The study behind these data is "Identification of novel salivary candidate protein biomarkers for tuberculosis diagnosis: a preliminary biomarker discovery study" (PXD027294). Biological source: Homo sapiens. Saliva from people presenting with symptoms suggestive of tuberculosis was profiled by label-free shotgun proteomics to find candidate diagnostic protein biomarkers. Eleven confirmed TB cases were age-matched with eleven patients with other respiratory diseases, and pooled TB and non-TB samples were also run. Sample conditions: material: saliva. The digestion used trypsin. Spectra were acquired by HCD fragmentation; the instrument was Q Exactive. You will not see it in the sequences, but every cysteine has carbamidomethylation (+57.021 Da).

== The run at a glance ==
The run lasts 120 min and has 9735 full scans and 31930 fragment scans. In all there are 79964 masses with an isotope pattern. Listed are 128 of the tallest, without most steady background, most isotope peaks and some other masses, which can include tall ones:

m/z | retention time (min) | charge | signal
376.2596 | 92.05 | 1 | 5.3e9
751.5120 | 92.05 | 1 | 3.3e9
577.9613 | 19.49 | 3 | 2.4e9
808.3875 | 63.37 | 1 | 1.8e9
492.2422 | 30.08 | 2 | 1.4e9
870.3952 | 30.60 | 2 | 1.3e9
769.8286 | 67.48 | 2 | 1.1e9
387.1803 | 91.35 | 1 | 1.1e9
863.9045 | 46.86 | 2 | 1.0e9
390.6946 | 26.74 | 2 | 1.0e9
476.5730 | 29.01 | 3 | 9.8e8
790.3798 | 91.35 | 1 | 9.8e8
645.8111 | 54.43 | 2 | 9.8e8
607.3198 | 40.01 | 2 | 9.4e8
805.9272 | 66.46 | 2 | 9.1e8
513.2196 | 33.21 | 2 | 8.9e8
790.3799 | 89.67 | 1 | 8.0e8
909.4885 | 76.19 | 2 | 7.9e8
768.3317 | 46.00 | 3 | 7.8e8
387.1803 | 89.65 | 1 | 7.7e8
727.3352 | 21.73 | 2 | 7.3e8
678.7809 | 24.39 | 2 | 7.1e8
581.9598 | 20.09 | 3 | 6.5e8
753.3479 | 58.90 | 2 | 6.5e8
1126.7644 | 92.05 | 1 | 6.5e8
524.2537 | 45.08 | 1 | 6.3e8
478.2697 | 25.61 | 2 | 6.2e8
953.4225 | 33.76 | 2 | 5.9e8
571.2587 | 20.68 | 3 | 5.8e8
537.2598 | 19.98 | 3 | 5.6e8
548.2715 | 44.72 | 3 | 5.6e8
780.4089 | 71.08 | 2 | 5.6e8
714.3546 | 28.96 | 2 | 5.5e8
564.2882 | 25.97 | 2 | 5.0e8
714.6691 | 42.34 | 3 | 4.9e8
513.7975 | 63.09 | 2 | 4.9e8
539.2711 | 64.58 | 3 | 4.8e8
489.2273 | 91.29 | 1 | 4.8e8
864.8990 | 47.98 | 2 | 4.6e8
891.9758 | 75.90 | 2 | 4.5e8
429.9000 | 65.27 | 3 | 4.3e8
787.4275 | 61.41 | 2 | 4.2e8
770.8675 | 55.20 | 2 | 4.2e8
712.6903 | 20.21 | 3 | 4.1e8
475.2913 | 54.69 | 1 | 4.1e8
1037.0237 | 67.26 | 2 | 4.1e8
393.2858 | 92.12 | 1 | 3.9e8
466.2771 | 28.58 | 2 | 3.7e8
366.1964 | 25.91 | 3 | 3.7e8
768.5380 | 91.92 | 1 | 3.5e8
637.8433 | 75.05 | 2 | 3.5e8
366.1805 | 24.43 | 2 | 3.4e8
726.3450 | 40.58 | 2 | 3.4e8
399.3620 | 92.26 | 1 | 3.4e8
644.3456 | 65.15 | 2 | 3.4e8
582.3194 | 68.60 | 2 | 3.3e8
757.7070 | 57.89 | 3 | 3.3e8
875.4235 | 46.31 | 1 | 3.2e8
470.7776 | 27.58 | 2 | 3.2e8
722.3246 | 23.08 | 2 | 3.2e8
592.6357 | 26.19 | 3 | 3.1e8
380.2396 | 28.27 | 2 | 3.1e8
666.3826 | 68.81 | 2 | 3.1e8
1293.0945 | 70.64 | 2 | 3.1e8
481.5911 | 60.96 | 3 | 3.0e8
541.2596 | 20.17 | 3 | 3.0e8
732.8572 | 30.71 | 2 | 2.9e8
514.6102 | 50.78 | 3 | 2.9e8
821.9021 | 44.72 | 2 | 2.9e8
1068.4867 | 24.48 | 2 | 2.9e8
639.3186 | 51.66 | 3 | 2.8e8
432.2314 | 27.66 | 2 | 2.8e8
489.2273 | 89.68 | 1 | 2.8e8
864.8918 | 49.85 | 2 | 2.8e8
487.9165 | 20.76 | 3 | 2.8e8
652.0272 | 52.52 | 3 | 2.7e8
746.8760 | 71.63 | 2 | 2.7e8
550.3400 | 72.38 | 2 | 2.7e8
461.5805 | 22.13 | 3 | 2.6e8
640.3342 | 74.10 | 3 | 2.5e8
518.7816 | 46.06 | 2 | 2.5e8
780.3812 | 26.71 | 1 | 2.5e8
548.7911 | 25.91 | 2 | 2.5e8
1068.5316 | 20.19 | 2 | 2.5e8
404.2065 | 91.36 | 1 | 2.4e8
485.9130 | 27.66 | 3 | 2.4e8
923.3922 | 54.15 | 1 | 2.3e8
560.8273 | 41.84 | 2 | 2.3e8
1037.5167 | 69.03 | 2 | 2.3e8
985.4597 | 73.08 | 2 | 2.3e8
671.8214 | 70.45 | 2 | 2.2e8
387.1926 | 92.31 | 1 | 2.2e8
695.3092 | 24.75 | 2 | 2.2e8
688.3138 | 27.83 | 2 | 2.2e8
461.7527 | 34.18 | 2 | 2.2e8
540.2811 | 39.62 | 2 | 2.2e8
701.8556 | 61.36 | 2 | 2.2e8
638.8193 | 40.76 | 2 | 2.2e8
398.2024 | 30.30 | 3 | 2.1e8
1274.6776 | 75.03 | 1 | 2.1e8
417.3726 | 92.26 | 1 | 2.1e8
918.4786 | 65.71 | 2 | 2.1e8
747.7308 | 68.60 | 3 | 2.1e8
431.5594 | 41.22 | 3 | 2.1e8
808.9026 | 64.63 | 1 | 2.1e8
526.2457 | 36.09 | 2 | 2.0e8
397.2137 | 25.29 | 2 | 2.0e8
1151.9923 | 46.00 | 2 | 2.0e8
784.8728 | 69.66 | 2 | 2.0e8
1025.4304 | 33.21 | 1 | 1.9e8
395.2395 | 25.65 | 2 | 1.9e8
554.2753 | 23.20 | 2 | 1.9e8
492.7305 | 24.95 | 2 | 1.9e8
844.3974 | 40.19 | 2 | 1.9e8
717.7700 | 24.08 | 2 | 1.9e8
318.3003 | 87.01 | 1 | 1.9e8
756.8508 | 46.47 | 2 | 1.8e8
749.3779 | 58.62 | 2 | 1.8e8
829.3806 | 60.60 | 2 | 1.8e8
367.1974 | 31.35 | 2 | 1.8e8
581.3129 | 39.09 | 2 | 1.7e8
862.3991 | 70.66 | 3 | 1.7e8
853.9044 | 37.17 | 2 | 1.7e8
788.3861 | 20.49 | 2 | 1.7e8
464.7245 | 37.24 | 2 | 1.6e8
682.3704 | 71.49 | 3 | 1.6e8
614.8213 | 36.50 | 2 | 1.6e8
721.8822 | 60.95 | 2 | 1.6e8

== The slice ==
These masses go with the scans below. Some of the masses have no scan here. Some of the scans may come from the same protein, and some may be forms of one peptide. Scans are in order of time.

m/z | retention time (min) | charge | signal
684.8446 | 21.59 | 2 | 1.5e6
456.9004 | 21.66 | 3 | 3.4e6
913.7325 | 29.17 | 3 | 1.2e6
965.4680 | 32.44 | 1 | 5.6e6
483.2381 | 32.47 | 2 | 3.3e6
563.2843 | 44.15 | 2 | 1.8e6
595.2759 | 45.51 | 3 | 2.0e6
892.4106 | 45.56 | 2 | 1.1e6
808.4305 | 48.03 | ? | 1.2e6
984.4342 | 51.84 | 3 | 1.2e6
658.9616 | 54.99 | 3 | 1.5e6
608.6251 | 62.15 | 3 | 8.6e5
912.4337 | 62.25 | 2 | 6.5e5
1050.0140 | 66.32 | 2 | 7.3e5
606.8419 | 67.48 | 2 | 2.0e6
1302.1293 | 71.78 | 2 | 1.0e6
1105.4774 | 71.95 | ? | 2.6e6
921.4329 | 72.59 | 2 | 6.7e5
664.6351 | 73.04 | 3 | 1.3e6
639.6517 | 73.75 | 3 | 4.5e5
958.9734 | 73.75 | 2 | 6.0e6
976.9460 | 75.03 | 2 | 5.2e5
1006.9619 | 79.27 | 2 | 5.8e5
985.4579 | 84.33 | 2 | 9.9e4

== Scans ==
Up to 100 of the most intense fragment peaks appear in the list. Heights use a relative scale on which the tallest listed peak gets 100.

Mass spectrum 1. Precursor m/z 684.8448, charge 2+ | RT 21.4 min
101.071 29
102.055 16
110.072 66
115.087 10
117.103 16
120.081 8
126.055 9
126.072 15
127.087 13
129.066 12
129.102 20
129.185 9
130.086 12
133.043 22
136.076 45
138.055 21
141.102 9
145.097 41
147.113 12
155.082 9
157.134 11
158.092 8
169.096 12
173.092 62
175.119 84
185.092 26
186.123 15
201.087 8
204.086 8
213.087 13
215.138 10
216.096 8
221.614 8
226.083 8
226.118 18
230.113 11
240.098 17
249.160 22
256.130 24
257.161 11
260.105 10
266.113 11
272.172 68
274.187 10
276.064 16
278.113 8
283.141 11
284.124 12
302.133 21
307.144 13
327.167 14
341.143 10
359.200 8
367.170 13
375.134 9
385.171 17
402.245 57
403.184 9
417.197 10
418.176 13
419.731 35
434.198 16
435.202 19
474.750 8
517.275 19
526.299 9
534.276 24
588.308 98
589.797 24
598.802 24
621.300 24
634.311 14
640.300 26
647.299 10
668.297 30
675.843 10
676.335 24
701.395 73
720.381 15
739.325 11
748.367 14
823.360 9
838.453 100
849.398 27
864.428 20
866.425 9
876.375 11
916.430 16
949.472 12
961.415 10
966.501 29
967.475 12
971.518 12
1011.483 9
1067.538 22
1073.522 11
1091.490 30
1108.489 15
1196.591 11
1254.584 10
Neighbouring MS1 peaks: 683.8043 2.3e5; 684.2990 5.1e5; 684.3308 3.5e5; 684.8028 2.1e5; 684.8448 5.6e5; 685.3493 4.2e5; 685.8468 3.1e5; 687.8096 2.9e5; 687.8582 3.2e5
Suggested sequence: TAETQHIADQVR, probability 0.99
Annotation: 838.453 y7, 588.308 y5, 175.119 y1, 701.395 y6, 110.072 imm. H, 173.092 b2, 402.245 y3, 145.097 a2, 419.731 y7^2, 668.297 b6, 101.071 imm. Q, 966.501 y8, 640.300 a6, 676.335 p-NH3^2, 534.276 y9^2, 598.802 y10^2, 589.797 y10-H2O^2, 1067.538 y9, 302.133 b3, 517.275 y4, 385.171 b4-H2O, 102.055 imm. E, 634.311 y11^2, 367.170 internal-TQH, 949.472 y8-NH3, 284.124 b3-H2O, 1196.591 y10, 230.113 internal-TQ, 257.161 y2-NH3, 274.187 y2, 675.843 p-H2O^2, 403.184 b4, 155.082 b2-H2O, 474.750 y8-H2O^2, 201.087 internal-AE, 158.092 y1-NH3

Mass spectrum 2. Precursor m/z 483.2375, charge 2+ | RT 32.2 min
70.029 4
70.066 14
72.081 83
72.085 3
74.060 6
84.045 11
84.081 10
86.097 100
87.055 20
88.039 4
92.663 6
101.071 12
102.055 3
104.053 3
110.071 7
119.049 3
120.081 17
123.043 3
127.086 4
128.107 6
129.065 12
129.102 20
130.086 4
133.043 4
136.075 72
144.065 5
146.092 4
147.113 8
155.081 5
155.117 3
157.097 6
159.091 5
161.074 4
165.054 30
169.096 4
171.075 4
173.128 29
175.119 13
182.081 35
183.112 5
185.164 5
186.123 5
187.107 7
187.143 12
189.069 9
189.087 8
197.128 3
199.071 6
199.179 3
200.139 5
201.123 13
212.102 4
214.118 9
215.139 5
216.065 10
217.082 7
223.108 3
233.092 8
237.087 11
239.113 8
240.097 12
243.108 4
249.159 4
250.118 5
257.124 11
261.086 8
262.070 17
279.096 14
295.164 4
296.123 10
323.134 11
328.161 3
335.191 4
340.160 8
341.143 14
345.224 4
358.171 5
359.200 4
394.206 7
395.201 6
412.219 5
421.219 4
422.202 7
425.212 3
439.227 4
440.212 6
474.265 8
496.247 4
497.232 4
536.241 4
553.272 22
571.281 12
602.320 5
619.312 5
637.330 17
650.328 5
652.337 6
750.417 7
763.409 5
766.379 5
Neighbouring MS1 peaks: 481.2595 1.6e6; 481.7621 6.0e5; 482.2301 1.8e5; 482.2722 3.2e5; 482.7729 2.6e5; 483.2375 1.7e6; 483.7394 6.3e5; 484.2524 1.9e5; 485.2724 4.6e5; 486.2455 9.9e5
Suggested sequence: QQTVGGVNY, probability 0.99
Annotation: 72.081 imm. V, 136.075 imm. Y, 182.081 y1, 553.272 b6-H2O, 87.055 imm. N, 341.143 b3-NH3, 279.096 y2-NH3, 240.097 b2-NH3, 101.071 a1, 571.281 b6, 257.124 b2, 84.045 imm. Q-NH3, 296.123 y2, 214.118 internal-VGG, 239.113 b2-H2O, 340.160 b3-H2O, 652.337 b7-H2O, 74.060 imm. T, 440.212 b4-NH3, 358.171 b3, 766.379 b8-H2O, 439.227 b4-H2O, 496.247 b5-H2O, 497.232 b5-NH3, 328.161 internal-GGVN

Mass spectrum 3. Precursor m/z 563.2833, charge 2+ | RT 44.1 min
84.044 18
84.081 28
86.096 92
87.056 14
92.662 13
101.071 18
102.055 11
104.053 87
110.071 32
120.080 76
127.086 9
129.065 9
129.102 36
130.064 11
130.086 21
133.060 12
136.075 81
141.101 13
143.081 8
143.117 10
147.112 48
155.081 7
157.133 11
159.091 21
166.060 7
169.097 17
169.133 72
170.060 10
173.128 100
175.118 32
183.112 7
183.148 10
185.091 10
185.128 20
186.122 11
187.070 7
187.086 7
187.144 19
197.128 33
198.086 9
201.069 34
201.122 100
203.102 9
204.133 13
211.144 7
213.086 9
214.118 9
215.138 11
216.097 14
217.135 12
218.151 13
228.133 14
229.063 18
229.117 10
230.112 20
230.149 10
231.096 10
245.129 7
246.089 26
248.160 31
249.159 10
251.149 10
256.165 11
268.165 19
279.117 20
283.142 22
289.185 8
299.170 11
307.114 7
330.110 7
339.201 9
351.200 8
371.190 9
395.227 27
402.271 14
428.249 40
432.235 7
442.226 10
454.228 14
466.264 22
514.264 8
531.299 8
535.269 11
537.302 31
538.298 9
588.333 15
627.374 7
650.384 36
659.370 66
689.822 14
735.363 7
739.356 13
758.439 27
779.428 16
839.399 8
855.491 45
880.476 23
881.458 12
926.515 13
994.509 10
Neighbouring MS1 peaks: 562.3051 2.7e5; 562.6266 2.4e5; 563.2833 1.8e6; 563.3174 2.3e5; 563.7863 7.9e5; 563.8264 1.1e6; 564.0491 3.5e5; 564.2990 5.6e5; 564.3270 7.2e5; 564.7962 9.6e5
Suggested sequence: MNTELAAFTK, probability 0.99
Annotation: 86.096 imm. L/I, 104.053 imm. M, 120.080 imm. F, 147.112 y1, 129.102 y1-H2O, 650.384 y6, 537.302 y5, 248.160 y2, 84.081 imm. K-NH3, 395.227 y3, 246.089 b2, 880.476 y8, 466.264 y4, 130.086 y1-NH3, 84.044 imm. E-H2O, 229.063 b2-NH3, 779.428 y7, 87.056 imm. N, 256.165 internal-LAA, 102.055 imm. E, 230.149 y2-H2O, 994.509 y9, 330.110 b3-NH3

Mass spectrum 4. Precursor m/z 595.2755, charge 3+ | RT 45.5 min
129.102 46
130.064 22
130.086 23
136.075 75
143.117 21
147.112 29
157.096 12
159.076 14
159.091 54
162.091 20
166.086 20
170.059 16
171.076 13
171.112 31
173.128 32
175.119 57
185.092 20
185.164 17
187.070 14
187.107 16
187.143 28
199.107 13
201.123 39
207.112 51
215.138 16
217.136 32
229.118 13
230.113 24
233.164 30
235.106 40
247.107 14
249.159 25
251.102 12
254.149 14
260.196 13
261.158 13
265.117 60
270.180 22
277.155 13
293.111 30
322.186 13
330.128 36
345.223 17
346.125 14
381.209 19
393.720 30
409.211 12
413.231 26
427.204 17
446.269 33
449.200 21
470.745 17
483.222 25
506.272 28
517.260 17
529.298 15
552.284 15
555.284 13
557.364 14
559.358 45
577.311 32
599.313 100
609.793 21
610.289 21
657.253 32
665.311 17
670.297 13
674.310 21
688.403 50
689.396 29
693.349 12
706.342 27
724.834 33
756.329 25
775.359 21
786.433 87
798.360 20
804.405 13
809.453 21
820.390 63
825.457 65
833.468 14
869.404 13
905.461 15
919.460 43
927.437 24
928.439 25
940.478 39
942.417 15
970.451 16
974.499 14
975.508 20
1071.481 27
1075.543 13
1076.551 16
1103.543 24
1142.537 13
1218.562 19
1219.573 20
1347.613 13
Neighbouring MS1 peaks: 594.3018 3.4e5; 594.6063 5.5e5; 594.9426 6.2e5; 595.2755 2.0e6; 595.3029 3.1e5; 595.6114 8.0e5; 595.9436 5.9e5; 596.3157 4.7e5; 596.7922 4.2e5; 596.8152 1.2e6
Suggested sequence: FSTTEDYDHEITGLR, probability 0.99
Annotation: 136.075 imm. Y, 825.457 y7, 175.119 y1, 207.112 a2, 688.403 y6, 559.358 y5, 235.106 b2, 940.478 y8, 446.269 y4, 724.834 y12^2, 413.231 y7^2, 1103.543 y9, 674.310 y11^2, 610.289 y10^2 13C, 609.793 y10^2, 775.359 y13^2, 1219.573 y10 13C, 1218.562 y10, 665.311 y11-H2O^2, 345.223 y3, 470.745 y8^2, 552.284 y9^2, 346.125 internal-TED, 1347.613 y11

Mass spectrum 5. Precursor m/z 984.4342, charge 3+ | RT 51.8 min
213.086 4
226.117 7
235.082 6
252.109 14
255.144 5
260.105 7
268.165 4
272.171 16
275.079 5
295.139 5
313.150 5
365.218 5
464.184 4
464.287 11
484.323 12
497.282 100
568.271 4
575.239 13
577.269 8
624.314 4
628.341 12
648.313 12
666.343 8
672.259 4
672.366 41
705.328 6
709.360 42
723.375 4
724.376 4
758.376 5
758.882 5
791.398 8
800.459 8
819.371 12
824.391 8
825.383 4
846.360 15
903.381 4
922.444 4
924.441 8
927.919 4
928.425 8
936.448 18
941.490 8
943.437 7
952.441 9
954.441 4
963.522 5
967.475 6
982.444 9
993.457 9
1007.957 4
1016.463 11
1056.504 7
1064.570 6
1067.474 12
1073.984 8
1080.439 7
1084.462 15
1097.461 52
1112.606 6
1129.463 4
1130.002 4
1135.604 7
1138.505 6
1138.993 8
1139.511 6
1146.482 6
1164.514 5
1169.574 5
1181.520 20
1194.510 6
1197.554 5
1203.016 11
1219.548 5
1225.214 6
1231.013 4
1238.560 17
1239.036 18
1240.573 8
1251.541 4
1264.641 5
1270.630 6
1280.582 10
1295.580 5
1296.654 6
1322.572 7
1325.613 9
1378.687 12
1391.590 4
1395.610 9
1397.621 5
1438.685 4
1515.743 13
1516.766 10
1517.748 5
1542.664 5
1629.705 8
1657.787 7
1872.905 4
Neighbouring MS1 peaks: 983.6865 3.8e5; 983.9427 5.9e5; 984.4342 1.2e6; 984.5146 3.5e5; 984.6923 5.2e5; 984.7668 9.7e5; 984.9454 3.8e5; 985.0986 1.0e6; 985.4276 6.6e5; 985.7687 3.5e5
Suggested sequence: NHPDLAGNYDPGASFDVNDQDPDPQPR, probability 0.99
Annotation: 497.282 y4, 1097.461 b10, 709.360 y6, 1181.520 y10, 272.171 y2, 252.109 b2, 1067.474 y9, 648.313 b6, 819.371 b8, 1280.582 y11, 952.441 y8, 1395.610 y12, 982.444 b9, 824.391 y7, 577.269 b5, 1629.705 y14, 928.425 y17^2 13C, 1080.439 b10-NH3, 226.117 internal-PQ, 1322.572 b13, 1194.510 b11, 705.328 b7, 235.082 b2-NH3, 313.150 internal-PGAS, 255.144 y2-NH3, 1542.664 y13, 464.184 b4, 1391.590 b14-H2O, 568.271 internal-PDLAGN, 927.919 y17^2, 213.086 internal-PD, 1251.541 b12, 954.441 a9

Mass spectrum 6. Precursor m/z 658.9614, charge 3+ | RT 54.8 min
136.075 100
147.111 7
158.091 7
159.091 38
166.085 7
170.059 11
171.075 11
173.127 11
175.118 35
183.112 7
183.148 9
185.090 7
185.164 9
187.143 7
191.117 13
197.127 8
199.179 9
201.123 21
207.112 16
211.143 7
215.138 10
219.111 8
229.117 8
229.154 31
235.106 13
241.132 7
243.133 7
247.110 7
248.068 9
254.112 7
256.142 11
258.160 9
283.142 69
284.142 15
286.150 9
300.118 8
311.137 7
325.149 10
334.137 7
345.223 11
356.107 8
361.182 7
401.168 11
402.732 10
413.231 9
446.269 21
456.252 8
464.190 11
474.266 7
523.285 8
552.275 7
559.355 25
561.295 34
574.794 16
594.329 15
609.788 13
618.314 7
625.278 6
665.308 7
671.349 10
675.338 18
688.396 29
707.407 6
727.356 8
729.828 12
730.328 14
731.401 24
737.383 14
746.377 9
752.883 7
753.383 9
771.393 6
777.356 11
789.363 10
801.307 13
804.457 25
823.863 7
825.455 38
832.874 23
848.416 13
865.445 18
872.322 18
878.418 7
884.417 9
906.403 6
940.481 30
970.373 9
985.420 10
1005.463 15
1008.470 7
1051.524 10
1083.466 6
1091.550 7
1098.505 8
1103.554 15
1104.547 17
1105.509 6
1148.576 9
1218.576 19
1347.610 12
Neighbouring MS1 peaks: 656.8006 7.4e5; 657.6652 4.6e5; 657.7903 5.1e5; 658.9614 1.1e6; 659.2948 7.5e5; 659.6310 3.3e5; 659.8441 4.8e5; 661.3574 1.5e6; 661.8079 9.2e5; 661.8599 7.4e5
Suggested sequence: YFST(+27.99)TEDYDHEITGLR, probability 0.35; alternatively YFSTT(+27.99)EDYDHEITGLR, probability 0.35; alternatively YFS(+27.99)TTEDYDHEITGLR, probability 0.15
Annotation, assuming the first: 136.075 imm. Y, 283.142 a2, 825.455 y7, 175.118 y1, 940.481 y8, 688.396 y6, 559.355 y5, 832.874 y14^2, 446.269 y4, 1218.576 y10, 872.322 b7, 1103.554 y9, 609.788 y10^2, 1347.610 y11, 345.223 y3, 413.231 y7^2, 311.137 b2, 665.308 y11-H2O^2, 552.275 y9^2, 158.091 y1-NH3, 823.863 y14-H2O^2, 906.403 y15^2

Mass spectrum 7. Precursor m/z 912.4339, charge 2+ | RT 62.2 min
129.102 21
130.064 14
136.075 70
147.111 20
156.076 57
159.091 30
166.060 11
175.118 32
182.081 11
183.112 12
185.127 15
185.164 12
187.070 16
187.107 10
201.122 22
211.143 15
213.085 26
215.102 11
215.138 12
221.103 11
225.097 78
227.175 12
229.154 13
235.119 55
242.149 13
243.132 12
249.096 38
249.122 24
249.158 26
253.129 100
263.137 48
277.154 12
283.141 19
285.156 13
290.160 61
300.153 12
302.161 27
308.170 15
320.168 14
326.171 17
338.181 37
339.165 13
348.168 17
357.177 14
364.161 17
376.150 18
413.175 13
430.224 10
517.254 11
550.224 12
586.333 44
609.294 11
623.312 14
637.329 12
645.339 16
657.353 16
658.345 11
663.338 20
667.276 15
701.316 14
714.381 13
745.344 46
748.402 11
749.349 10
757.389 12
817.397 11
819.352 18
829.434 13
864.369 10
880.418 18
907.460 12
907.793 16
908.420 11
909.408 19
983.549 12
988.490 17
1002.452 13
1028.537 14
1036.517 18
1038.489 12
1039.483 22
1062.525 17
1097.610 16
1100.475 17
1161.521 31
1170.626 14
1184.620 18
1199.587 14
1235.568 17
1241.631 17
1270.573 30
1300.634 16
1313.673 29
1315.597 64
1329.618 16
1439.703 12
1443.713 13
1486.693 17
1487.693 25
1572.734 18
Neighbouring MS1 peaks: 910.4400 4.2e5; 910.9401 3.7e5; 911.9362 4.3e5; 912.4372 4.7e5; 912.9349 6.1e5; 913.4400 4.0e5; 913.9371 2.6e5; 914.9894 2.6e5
Suggested sequence: HSLPDLPYDYGALEPH, probability 0.99
Annotation: 253.129 y2, 225.097 b2, 136.075 imm. Y, 156.076 y1, 235.119 y2-H2O, 338.181 b3, 1161.521 y10, 1487.693 y13 13C, 663.338 b6, 376.150 internal-PYD, 326.171 internal-LPD, 1486.693 y13, 364.161 y3-H2O, 1329.618 b12, 645.339 b6-H2O, 623.312 y6, 701.316 internal-PDLPYD, 320.168 b3-H2O, 242.149 internal-GAL, 1038.489 b9

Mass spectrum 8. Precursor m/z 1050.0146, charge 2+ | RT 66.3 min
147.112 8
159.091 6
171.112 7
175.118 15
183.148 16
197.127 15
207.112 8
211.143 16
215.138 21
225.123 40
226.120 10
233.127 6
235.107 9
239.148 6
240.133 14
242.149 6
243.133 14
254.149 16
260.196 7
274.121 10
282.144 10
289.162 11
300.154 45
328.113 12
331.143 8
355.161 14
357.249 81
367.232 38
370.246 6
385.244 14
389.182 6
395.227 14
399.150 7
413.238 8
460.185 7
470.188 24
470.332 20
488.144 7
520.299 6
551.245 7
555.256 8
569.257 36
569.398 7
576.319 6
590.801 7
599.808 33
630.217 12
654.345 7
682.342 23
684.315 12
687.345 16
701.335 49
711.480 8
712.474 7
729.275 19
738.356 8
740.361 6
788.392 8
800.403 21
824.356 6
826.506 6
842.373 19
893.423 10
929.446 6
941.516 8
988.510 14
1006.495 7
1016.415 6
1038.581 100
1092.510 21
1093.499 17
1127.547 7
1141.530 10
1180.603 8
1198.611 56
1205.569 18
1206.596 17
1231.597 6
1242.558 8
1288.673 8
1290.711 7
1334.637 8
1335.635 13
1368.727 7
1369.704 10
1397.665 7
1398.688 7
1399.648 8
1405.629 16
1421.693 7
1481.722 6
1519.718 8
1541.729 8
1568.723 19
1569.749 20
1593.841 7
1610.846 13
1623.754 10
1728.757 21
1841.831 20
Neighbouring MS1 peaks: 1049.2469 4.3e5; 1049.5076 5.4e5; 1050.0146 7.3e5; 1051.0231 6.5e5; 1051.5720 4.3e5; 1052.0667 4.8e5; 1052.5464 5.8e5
Suggested sequence: KQLCSFEIYEVPWENR at M+1, probability 0.90
Annotation: 701.335 y5, 1092.510 y8, 1728.757 y13, 800.403 y6, 1841.831 y14, 1568.723 y12, 175.118 y1, 240.133 b2-NH3, 988.510 b8-H2O, 1335.635 y10 13C, 684.315 y5-NH3, 289.162 y2, 893.423 b7, 1334.637 y10, 1006.495 b8, 1397.665 b11, 239.148 b2-H2O, 159.091 imm. W, 929.446 y7, 1481.722 y11, 370.246 b3

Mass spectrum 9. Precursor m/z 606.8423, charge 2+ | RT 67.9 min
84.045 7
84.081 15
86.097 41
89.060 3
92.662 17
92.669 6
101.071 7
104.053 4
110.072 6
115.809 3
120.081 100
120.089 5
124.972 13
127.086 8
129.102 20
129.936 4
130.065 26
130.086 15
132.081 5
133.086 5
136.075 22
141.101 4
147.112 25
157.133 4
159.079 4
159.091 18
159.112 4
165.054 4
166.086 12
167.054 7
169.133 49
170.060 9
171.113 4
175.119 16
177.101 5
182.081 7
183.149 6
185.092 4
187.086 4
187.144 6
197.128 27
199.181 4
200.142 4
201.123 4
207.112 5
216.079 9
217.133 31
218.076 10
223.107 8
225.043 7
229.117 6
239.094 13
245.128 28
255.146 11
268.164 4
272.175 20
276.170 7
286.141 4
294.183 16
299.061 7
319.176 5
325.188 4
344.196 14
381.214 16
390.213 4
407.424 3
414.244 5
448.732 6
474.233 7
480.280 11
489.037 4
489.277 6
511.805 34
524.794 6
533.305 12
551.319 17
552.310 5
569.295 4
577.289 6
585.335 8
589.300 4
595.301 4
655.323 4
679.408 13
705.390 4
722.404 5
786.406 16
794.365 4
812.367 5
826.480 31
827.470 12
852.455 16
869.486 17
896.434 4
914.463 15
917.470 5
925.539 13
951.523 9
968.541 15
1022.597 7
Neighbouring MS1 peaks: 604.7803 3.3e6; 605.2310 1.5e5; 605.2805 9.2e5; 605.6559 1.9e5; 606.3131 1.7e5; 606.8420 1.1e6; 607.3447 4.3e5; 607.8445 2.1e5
Suggested sequence: FPVFK(+43.01)AVSFK, probability 0.80; alternatively (+43.01)-FPVFKAVSFK, probability 0.05
Annotation, assuming the first: 120.081 imm. F, 217.133 a2, 245.128 b2, 147.112 y1, 129.102 y1-H2O, 551.319 y5, 869.486 y7, 294.183 y2, 852.455 y7-NH3, 381.214 y3, 84.081 imm. K-NH3, 968.541 y8, 130.086 y1-NH3, 344.196 b3, 533.305 y9^2, 480.280 y4, 951.523 y8-NH3, 276.170 y2-H2O, 489.277 internal-VFK(+43.01)A, 390.213 internal-FK(+43.01)A, 705.390 y6-NH3

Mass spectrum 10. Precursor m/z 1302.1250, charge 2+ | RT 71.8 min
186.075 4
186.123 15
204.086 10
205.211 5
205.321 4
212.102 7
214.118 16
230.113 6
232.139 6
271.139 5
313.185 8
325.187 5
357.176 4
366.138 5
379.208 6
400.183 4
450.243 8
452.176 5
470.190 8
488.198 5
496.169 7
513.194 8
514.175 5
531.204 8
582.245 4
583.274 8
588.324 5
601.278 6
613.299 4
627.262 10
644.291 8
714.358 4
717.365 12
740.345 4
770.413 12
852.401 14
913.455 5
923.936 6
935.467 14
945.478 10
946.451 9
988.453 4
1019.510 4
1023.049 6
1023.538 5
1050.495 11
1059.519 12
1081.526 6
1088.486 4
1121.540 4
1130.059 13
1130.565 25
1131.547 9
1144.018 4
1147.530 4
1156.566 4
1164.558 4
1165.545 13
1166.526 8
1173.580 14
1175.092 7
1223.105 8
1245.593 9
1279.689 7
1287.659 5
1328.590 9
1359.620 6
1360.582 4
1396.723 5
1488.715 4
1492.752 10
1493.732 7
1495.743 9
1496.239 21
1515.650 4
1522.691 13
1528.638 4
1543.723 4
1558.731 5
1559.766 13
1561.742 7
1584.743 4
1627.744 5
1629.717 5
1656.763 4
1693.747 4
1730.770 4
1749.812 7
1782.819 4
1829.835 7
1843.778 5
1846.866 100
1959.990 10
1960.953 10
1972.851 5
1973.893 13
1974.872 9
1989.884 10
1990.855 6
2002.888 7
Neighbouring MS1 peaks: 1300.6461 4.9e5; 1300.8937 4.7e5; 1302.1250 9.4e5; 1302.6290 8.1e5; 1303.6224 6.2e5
Suggested sequence: EEDRIIPGGIYNADLNDEWVQR at M+1, probability 0.90
Annotation: 1846.866 y16, 1522.691 y12, 1059.519 y8, 717.365 y5, 1245.593 y10, 513.194 b4-NH3, 1829.835 y16-NH3, 212.102 internal-PGG, 1749.812 y15, 923.936 y16^2, 1359.620 y11, 325.187 internal-IPGG, 588.324 y4, 1543.723 b14

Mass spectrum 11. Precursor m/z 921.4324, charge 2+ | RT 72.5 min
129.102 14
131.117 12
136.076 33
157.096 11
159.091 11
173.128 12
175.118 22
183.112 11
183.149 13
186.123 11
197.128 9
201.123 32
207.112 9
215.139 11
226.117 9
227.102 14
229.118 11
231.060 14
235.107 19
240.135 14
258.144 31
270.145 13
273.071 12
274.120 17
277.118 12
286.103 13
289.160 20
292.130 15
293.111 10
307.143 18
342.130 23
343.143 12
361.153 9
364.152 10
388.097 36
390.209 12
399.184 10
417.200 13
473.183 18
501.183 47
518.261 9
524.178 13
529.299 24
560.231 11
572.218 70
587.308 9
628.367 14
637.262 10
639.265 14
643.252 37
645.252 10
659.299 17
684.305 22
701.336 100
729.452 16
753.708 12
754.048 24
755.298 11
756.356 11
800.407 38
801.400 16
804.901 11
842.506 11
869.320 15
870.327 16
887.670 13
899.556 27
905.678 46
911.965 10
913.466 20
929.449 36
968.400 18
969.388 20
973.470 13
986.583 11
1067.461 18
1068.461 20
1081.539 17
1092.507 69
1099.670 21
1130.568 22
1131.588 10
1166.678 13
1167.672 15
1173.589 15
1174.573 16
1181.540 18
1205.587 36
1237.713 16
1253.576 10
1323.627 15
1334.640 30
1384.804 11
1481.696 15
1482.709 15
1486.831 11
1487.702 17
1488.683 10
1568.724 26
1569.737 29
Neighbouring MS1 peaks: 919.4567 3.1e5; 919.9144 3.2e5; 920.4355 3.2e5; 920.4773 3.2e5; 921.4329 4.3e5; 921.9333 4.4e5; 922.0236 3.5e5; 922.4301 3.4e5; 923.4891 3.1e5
Suggested sequence: LCSFEIYEVPWENR, probability 0.99
Annotation: 701.336 y5, 1092.507 y8, 800.407 y6, 1205.587 y9, 929.449 y7, 136.076 imm. Y, 1334.640 y10, 1569.737 y12 13C, 1568.724 y12, 684.305 y5-NH3, 175.118 y1, 289.160 y2, 274.120 b2, 659.299 y10-NH3^2, 1482.709 y11 13C, 1481.696 y11, 524.178 internal-CSFE, 343.143 b3-H2O, 159.091 imm. W, 364.152 internal-SFE, 637.262 b5, 361.153 b3

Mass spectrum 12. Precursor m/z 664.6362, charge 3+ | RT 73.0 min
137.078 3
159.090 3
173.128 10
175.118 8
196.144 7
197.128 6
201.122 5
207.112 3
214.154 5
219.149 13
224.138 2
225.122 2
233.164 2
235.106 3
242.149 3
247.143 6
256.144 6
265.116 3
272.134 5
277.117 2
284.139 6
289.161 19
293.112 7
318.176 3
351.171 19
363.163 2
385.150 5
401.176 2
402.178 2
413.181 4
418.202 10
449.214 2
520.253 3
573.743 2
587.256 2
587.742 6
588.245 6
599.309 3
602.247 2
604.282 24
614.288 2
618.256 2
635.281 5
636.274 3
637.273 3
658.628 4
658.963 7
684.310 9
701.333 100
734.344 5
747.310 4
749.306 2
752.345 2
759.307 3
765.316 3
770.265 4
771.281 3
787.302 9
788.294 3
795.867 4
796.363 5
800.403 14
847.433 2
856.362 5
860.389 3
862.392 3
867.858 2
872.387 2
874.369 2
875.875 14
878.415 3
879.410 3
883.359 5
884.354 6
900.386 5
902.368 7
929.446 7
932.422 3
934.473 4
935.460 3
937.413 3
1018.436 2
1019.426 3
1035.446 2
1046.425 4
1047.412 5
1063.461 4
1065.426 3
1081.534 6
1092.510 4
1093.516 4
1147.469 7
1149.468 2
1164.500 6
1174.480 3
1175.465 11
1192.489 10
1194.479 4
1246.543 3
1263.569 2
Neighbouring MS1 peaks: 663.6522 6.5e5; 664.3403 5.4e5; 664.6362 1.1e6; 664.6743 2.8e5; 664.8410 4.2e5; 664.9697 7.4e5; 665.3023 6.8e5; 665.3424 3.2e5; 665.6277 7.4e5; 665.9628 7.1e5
Relative to scan 11, the neutral mass is about 150.04 Da heavier. Recurring here: that scan's y1, y2, y5, y6, y7 and y8. Moved by the same mass: scan 11's b5 to 787.302 (b6 here).
Suggested sequence: QLCSFEIYEVPWENR and a sodium ion in place of a proton (+21.982 Da), position not fixed by the fragments, probability 0.90
Annotation: 701.333 y5, 604.282 y4, 351.171 y5^2, 289.161 y2, 875.875 y13^2, 800.403 y6, 1175.465 b9-NH3, 418.202 y3, 1192.489 b9, 684.310 y5-NH3, 787.302 b6, 175.118 y1, 293.112 internal-YE, 658.963 p-NH3^3, 929.446 y7, 284.139 internal-PW, 1164.500 a9, 256.144 internal-PW-CO, 197.128 internal-VP, 884.354 b7-NH3 13C, 883.359 b7-NH3, 796.363 y12^2 13C, 272.134 y2-NH3, 214.154 a2, 900.386 b7, 385.150 b3-NH3, 1093.516 y8 13C, 658.628 p-H2O^3, 1046.425 b8-NH3, 413.181 internal-PWE, 795.867 y12^2, 1092.510 y8, 242.149 b2, 932.422 y14^2, 265.116 internal-E(+21.98)I, 1174.480 b9-H2O, 159.090 imm. W, 207.112 internal-SF-CO, 636.274 b5, 235.106 internal-SF, 759.307 a6, 224.138 b2-H2O, 752.345 y11^2, 225.122 b2-NH3, 402.178 b3, 587.256 y4-NH3, 401.176 y3-NH3, 872.387 a7

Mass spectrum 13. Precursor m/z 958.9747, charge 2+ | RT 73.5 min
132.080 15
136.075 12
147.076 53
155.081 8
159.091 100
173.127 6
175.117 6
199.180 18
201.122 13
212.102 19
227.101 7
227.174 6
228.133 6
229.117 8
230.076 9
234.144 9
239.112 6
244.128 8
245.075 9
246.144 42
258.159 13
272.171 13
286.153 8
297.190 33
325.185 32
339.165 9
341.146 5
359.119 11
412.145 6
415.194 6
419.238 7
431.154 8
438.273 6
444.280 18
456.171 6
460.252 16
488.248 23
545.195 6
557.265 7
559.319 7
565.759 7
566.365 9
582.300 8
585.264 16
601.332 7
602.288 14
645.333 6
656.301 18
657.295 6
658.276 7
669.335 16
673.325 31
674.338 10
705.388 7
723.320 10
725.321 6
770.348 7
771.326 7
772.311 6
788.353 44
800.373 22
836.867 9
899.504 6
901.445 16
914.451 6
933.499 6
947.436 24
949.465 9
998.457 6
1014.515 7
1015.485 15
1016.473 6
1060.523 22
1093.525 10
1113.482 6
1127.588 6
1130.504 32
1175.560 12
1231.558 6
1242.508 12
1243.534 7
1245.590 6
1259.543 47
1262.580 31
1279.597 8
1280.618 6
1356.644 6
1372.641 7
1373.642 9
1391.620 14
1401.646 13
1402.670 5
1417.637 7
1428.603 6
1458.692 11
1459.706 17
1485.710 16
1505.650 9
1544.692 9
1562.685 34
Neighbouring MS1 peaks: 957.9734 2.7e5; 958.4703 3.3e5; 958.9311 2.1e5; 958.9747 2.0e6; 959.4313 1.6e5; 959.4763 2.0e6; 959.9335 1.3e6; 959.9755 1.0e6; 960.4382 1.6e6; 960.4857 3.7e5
Suggested sequence: IIPGGIYNADLNDEWVQ, probability 0.98
Annotation: 159.091 imm. W, 147.076 y1, 246.144 y2, 325.185 internal-IPGG, 488.248 internal-PGGIY, 212.102 internal-PGG, 199.180 a2, 1485.710 b14, 602.288 internal-PGGIYN, 136.075 imm. Y, 359.119 internal-NDE, 229.117 y2-NH3, 431.154 internal-DEW, 658.276 y5-H2O, 1014.515 b10, 228.133 y2-H2O, 899.504 b9, 772.311 y6-H2O, 227.174 b2, 415.194 y3-NH3, 1127.588 b11, 438.273 b5, 545.195 internal-NDEW

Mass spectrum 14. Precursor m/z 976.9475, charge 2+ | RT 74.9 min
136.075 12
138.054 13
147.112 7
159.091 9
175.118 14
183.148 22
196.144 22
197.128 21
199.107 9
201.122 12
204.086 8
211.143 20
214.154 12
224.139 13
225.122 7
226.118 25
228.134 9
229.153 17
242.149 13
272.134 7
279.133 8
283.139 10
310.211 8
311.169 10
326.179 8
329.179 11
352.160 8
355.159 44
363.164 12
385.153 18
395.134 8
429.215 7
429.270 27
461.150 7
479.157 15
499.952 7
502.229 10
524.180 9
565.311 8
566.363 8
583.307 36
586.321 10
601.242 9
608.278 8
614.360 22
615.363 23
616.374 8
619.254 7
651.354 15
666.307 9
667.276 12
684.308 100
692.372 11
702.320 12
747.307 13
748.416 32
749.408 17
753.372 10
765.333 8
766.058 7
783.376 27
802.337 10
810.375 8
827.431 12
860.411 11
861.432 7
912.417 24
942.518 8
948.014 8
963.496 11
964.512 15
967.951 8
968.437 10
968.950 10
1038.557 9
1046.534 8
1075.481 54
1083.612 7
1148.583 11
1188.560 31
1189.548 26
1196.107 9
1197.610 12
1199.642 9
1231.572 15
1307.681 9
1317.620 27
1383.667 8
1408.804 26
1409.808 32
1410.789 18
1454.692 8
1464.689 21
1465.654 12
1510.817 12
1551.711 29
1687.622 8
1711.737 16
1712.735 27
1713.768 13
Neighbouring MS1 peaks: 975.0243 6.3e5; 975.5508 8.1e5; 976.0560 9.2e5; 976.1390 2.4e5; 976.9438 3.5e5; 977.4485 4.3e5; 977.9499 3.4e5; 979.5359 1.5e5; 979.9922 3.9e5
Suggested sequence: QLCSFEIYEVPWEN(-17.03)R, probability 0.75; alternatively other, probability 0.25
Annotation: 684.308 y5, 1075.481 y8, 1188.560 y9, 1551.711 y12, 1317.620 y10, 783.376 y6, 1712.735 y13 13C, 912.417 y7, 1464.689 y11, 385.153 b3-NH3, 1711.737 y13, 175.118 y1, 224.139 b2-H2O, 747.307 b6-H2O, 242.149 b2, 667.276 y5-NH3, 136.075 imm. Y, 214.154 a2, 968.437 p-NH3^2, 159.091 imm. W, 524.180 internal-CSFE, 395.134 internal-CSF, 272.134 y2, 619.254 b5-NH3, 225.122 b2-NH3

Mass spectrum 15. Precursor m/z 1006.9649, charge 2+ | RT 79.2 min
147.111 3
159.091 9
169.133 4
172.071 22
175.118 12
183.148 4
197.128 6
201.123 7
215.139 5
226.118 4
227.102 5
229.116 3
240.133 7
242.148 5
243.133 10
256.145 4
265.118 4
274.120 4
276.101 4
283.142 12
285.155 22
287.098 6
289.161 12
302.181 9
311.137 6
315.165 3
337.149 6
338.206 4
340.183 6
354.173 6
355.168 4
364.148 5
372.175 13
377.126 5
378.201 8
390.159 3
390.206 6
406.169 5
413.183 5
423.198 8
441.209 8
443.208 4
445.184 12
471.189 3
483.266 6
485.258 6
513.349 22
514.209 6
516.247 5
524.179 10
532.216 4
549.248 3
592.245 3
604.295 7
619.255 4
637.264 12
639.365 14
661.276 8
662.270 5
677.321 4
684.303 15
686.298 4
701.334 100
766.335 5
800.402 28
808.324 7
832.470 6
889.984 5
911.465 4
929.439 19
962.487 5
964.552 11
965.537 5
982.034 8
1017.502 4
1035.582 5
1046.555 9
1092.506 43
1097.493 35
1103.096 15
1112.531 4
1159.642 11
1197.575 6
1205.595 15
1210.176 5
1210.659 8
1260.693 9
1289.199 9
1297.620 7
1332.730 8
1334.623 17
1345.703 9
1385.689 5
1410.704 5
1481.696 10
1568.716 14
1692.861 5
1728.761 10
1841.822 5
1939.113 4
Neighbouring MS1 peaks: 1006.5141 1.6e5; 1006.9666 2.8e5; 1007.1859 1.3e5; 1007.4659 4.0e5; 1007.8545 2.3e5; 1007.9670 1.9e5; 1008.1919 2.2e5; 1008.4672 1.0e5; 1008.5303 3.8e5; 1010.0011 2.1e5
Compared with scan 12, this peptide measures about 21.03 Da heavier. Recurring here: scan 12's y1, y2, y5, y6, y7 and y8. Shifted by that mass: that scan's b6 to 808.324.
Suggested sequence: (+43.01)-QLCSFEIYEVPWENR, probability 0.90
Annotation: 701.334 y5, 1092.506 y8, 800.402 y6, 285.155 b2, 172.071 b1, 929.439 y7, 1334.623 y10, 1205.595 y9, 684.303 y5-NH3, 1568.716 y12, 289.161 y2, 175.118 y1, 445.184 b3, 1728.761 y13, 243.133 internal-EI, 1481.696 y11, 524.179 internal-CSFE, 159.091 imm. W, 661.276 b5-H2O, 808.324 b6, 201.123 internal-EV-CO, 514.209 b4-H2O, 197.128 internal-VP, 364.148 internal-SFE, 215.139 internal-EI-CO, 413.183 internal-PWE, 274.120 internal-LC, 169.133 internal-VP-CO, 532.216 b4, 229.116 internal-EV

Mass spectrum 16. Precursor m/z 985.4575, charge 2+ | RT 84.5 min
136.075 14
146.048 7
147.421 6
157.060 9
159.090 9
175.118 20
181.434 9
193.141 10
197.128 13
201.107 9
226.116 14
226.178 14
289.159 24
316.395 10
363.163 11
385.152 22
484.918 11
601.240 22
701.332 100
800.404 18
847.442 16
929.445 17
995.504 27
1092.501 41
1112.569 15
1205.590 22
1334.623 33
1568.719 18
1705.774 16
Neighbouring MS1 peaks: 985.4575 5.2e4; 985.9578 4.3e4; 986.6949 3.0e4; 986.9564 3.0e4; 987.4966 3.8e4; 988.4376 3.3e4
Against scan 12, this peptide measures about 21.99 Da lighter. Shared peaks include that scan's y1, y2, y5, y6, y7 and y8.
Suggested sequence: QLCSFEIYEVPWENR, probability 0.99
Annotation: 701.332 y5, 1092.501 y8, 1334.623 y10, 289.159 y2, 1205.590 y9, 385.152 b3-NH3, 175.118 y1, 800.404 y6, 1568.719 y12, 929.445 y7, 136.075 imm. Y, 197.128 internal-VP, 159.090 imm. W

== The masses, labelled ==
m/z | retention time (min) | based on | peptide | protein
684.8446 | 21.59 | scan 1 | TAETQHIADQVR | CSTB
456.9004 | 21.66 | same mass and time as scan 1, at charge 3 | TAETQHIADQVR | CSTB
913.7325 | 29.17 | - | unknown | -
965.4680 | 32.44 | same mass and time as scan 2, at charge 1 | QQTVGGVNY | CST1
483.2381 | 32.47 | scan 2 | QQTVGGVNY | CST1
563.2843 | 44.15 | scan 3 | MNTELAAFTK | S100A11
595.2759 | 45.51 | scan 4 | FSTTEDYDHEITGLR | ZG16B
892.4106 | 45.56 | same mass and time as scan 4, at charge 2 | FSTTEDYDHEITGLR | ZG16B
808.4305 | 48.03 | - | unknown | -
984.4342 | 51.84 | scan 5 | NHPDLAGNYDPGASFDVNDQDPDPQPR | FURIN
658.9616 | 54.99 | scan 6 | YFST(+27.99)TEDYDHEITGLR (site uncertain) | ZG16B
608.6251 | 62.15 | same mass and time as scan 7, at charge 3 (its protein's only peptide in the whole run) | HSLPDLPYDYGALEPH | SOD2 (rests on one peptide)
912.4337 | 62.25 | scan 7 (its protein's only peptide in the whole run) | HSLPDLPYDYGALEPH | SOD2 (rests on one peptide)
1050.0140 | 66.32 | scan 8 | KQLCSFEIYEVPWENR at M+1 | CST1
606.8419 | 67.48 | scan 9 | FPVFK(+43.01)AVSFK (site uncertain) | CSTB
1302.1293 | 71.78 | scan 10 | EEDRIIPGGIYNADLNDEWVQR at M+1 | CST1
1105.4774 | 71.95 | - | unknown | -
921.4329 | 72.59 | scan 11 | LCSFEIYEVPWENR | CST1
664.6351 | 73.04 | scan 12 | QLCSFEIYEVPWENR with a sodium ion in place of a proton (+21.982 Da); the site is not settled | CST1
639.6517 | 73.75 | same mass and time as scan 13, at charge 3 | IIPGGIYNADLNDEWVQ | CST1
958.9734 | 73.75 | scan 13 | IIPGGIYNADLNDEWVQ | CST1
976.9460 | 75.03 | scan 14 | QLCSFEIYEVPWEN(-17.03)R (uncertain) | CST1, if the peptide is right
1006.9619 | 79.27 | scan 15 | (+43.01)-QLCSFEIYEVPWENR | CST1
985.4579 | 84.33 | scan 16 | QLCSFEIYEVPWENR | CST1

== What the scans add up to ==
- Scans 1 and 9: 2 peptides of Cystatin-B (CSTB, P04080). These scans cover residues 13-24 and 35-44 of its 98 residues.
- Scans 2, 8, 10, 11, 12, 13, 15 and 16: 6 peptides of Cystatin-SN (CST1, P01037). These scans cover residues 25-46, 75-83 and 115-130 of its 141 residues. Scan 14 may belong here too.
- Scans 4 and 6: 2 peptides of Pancreatic adenocarcinoma up-regulated factor (ZG16B, Q96DA0). These scans cover residues 27-42 of its 172 residues.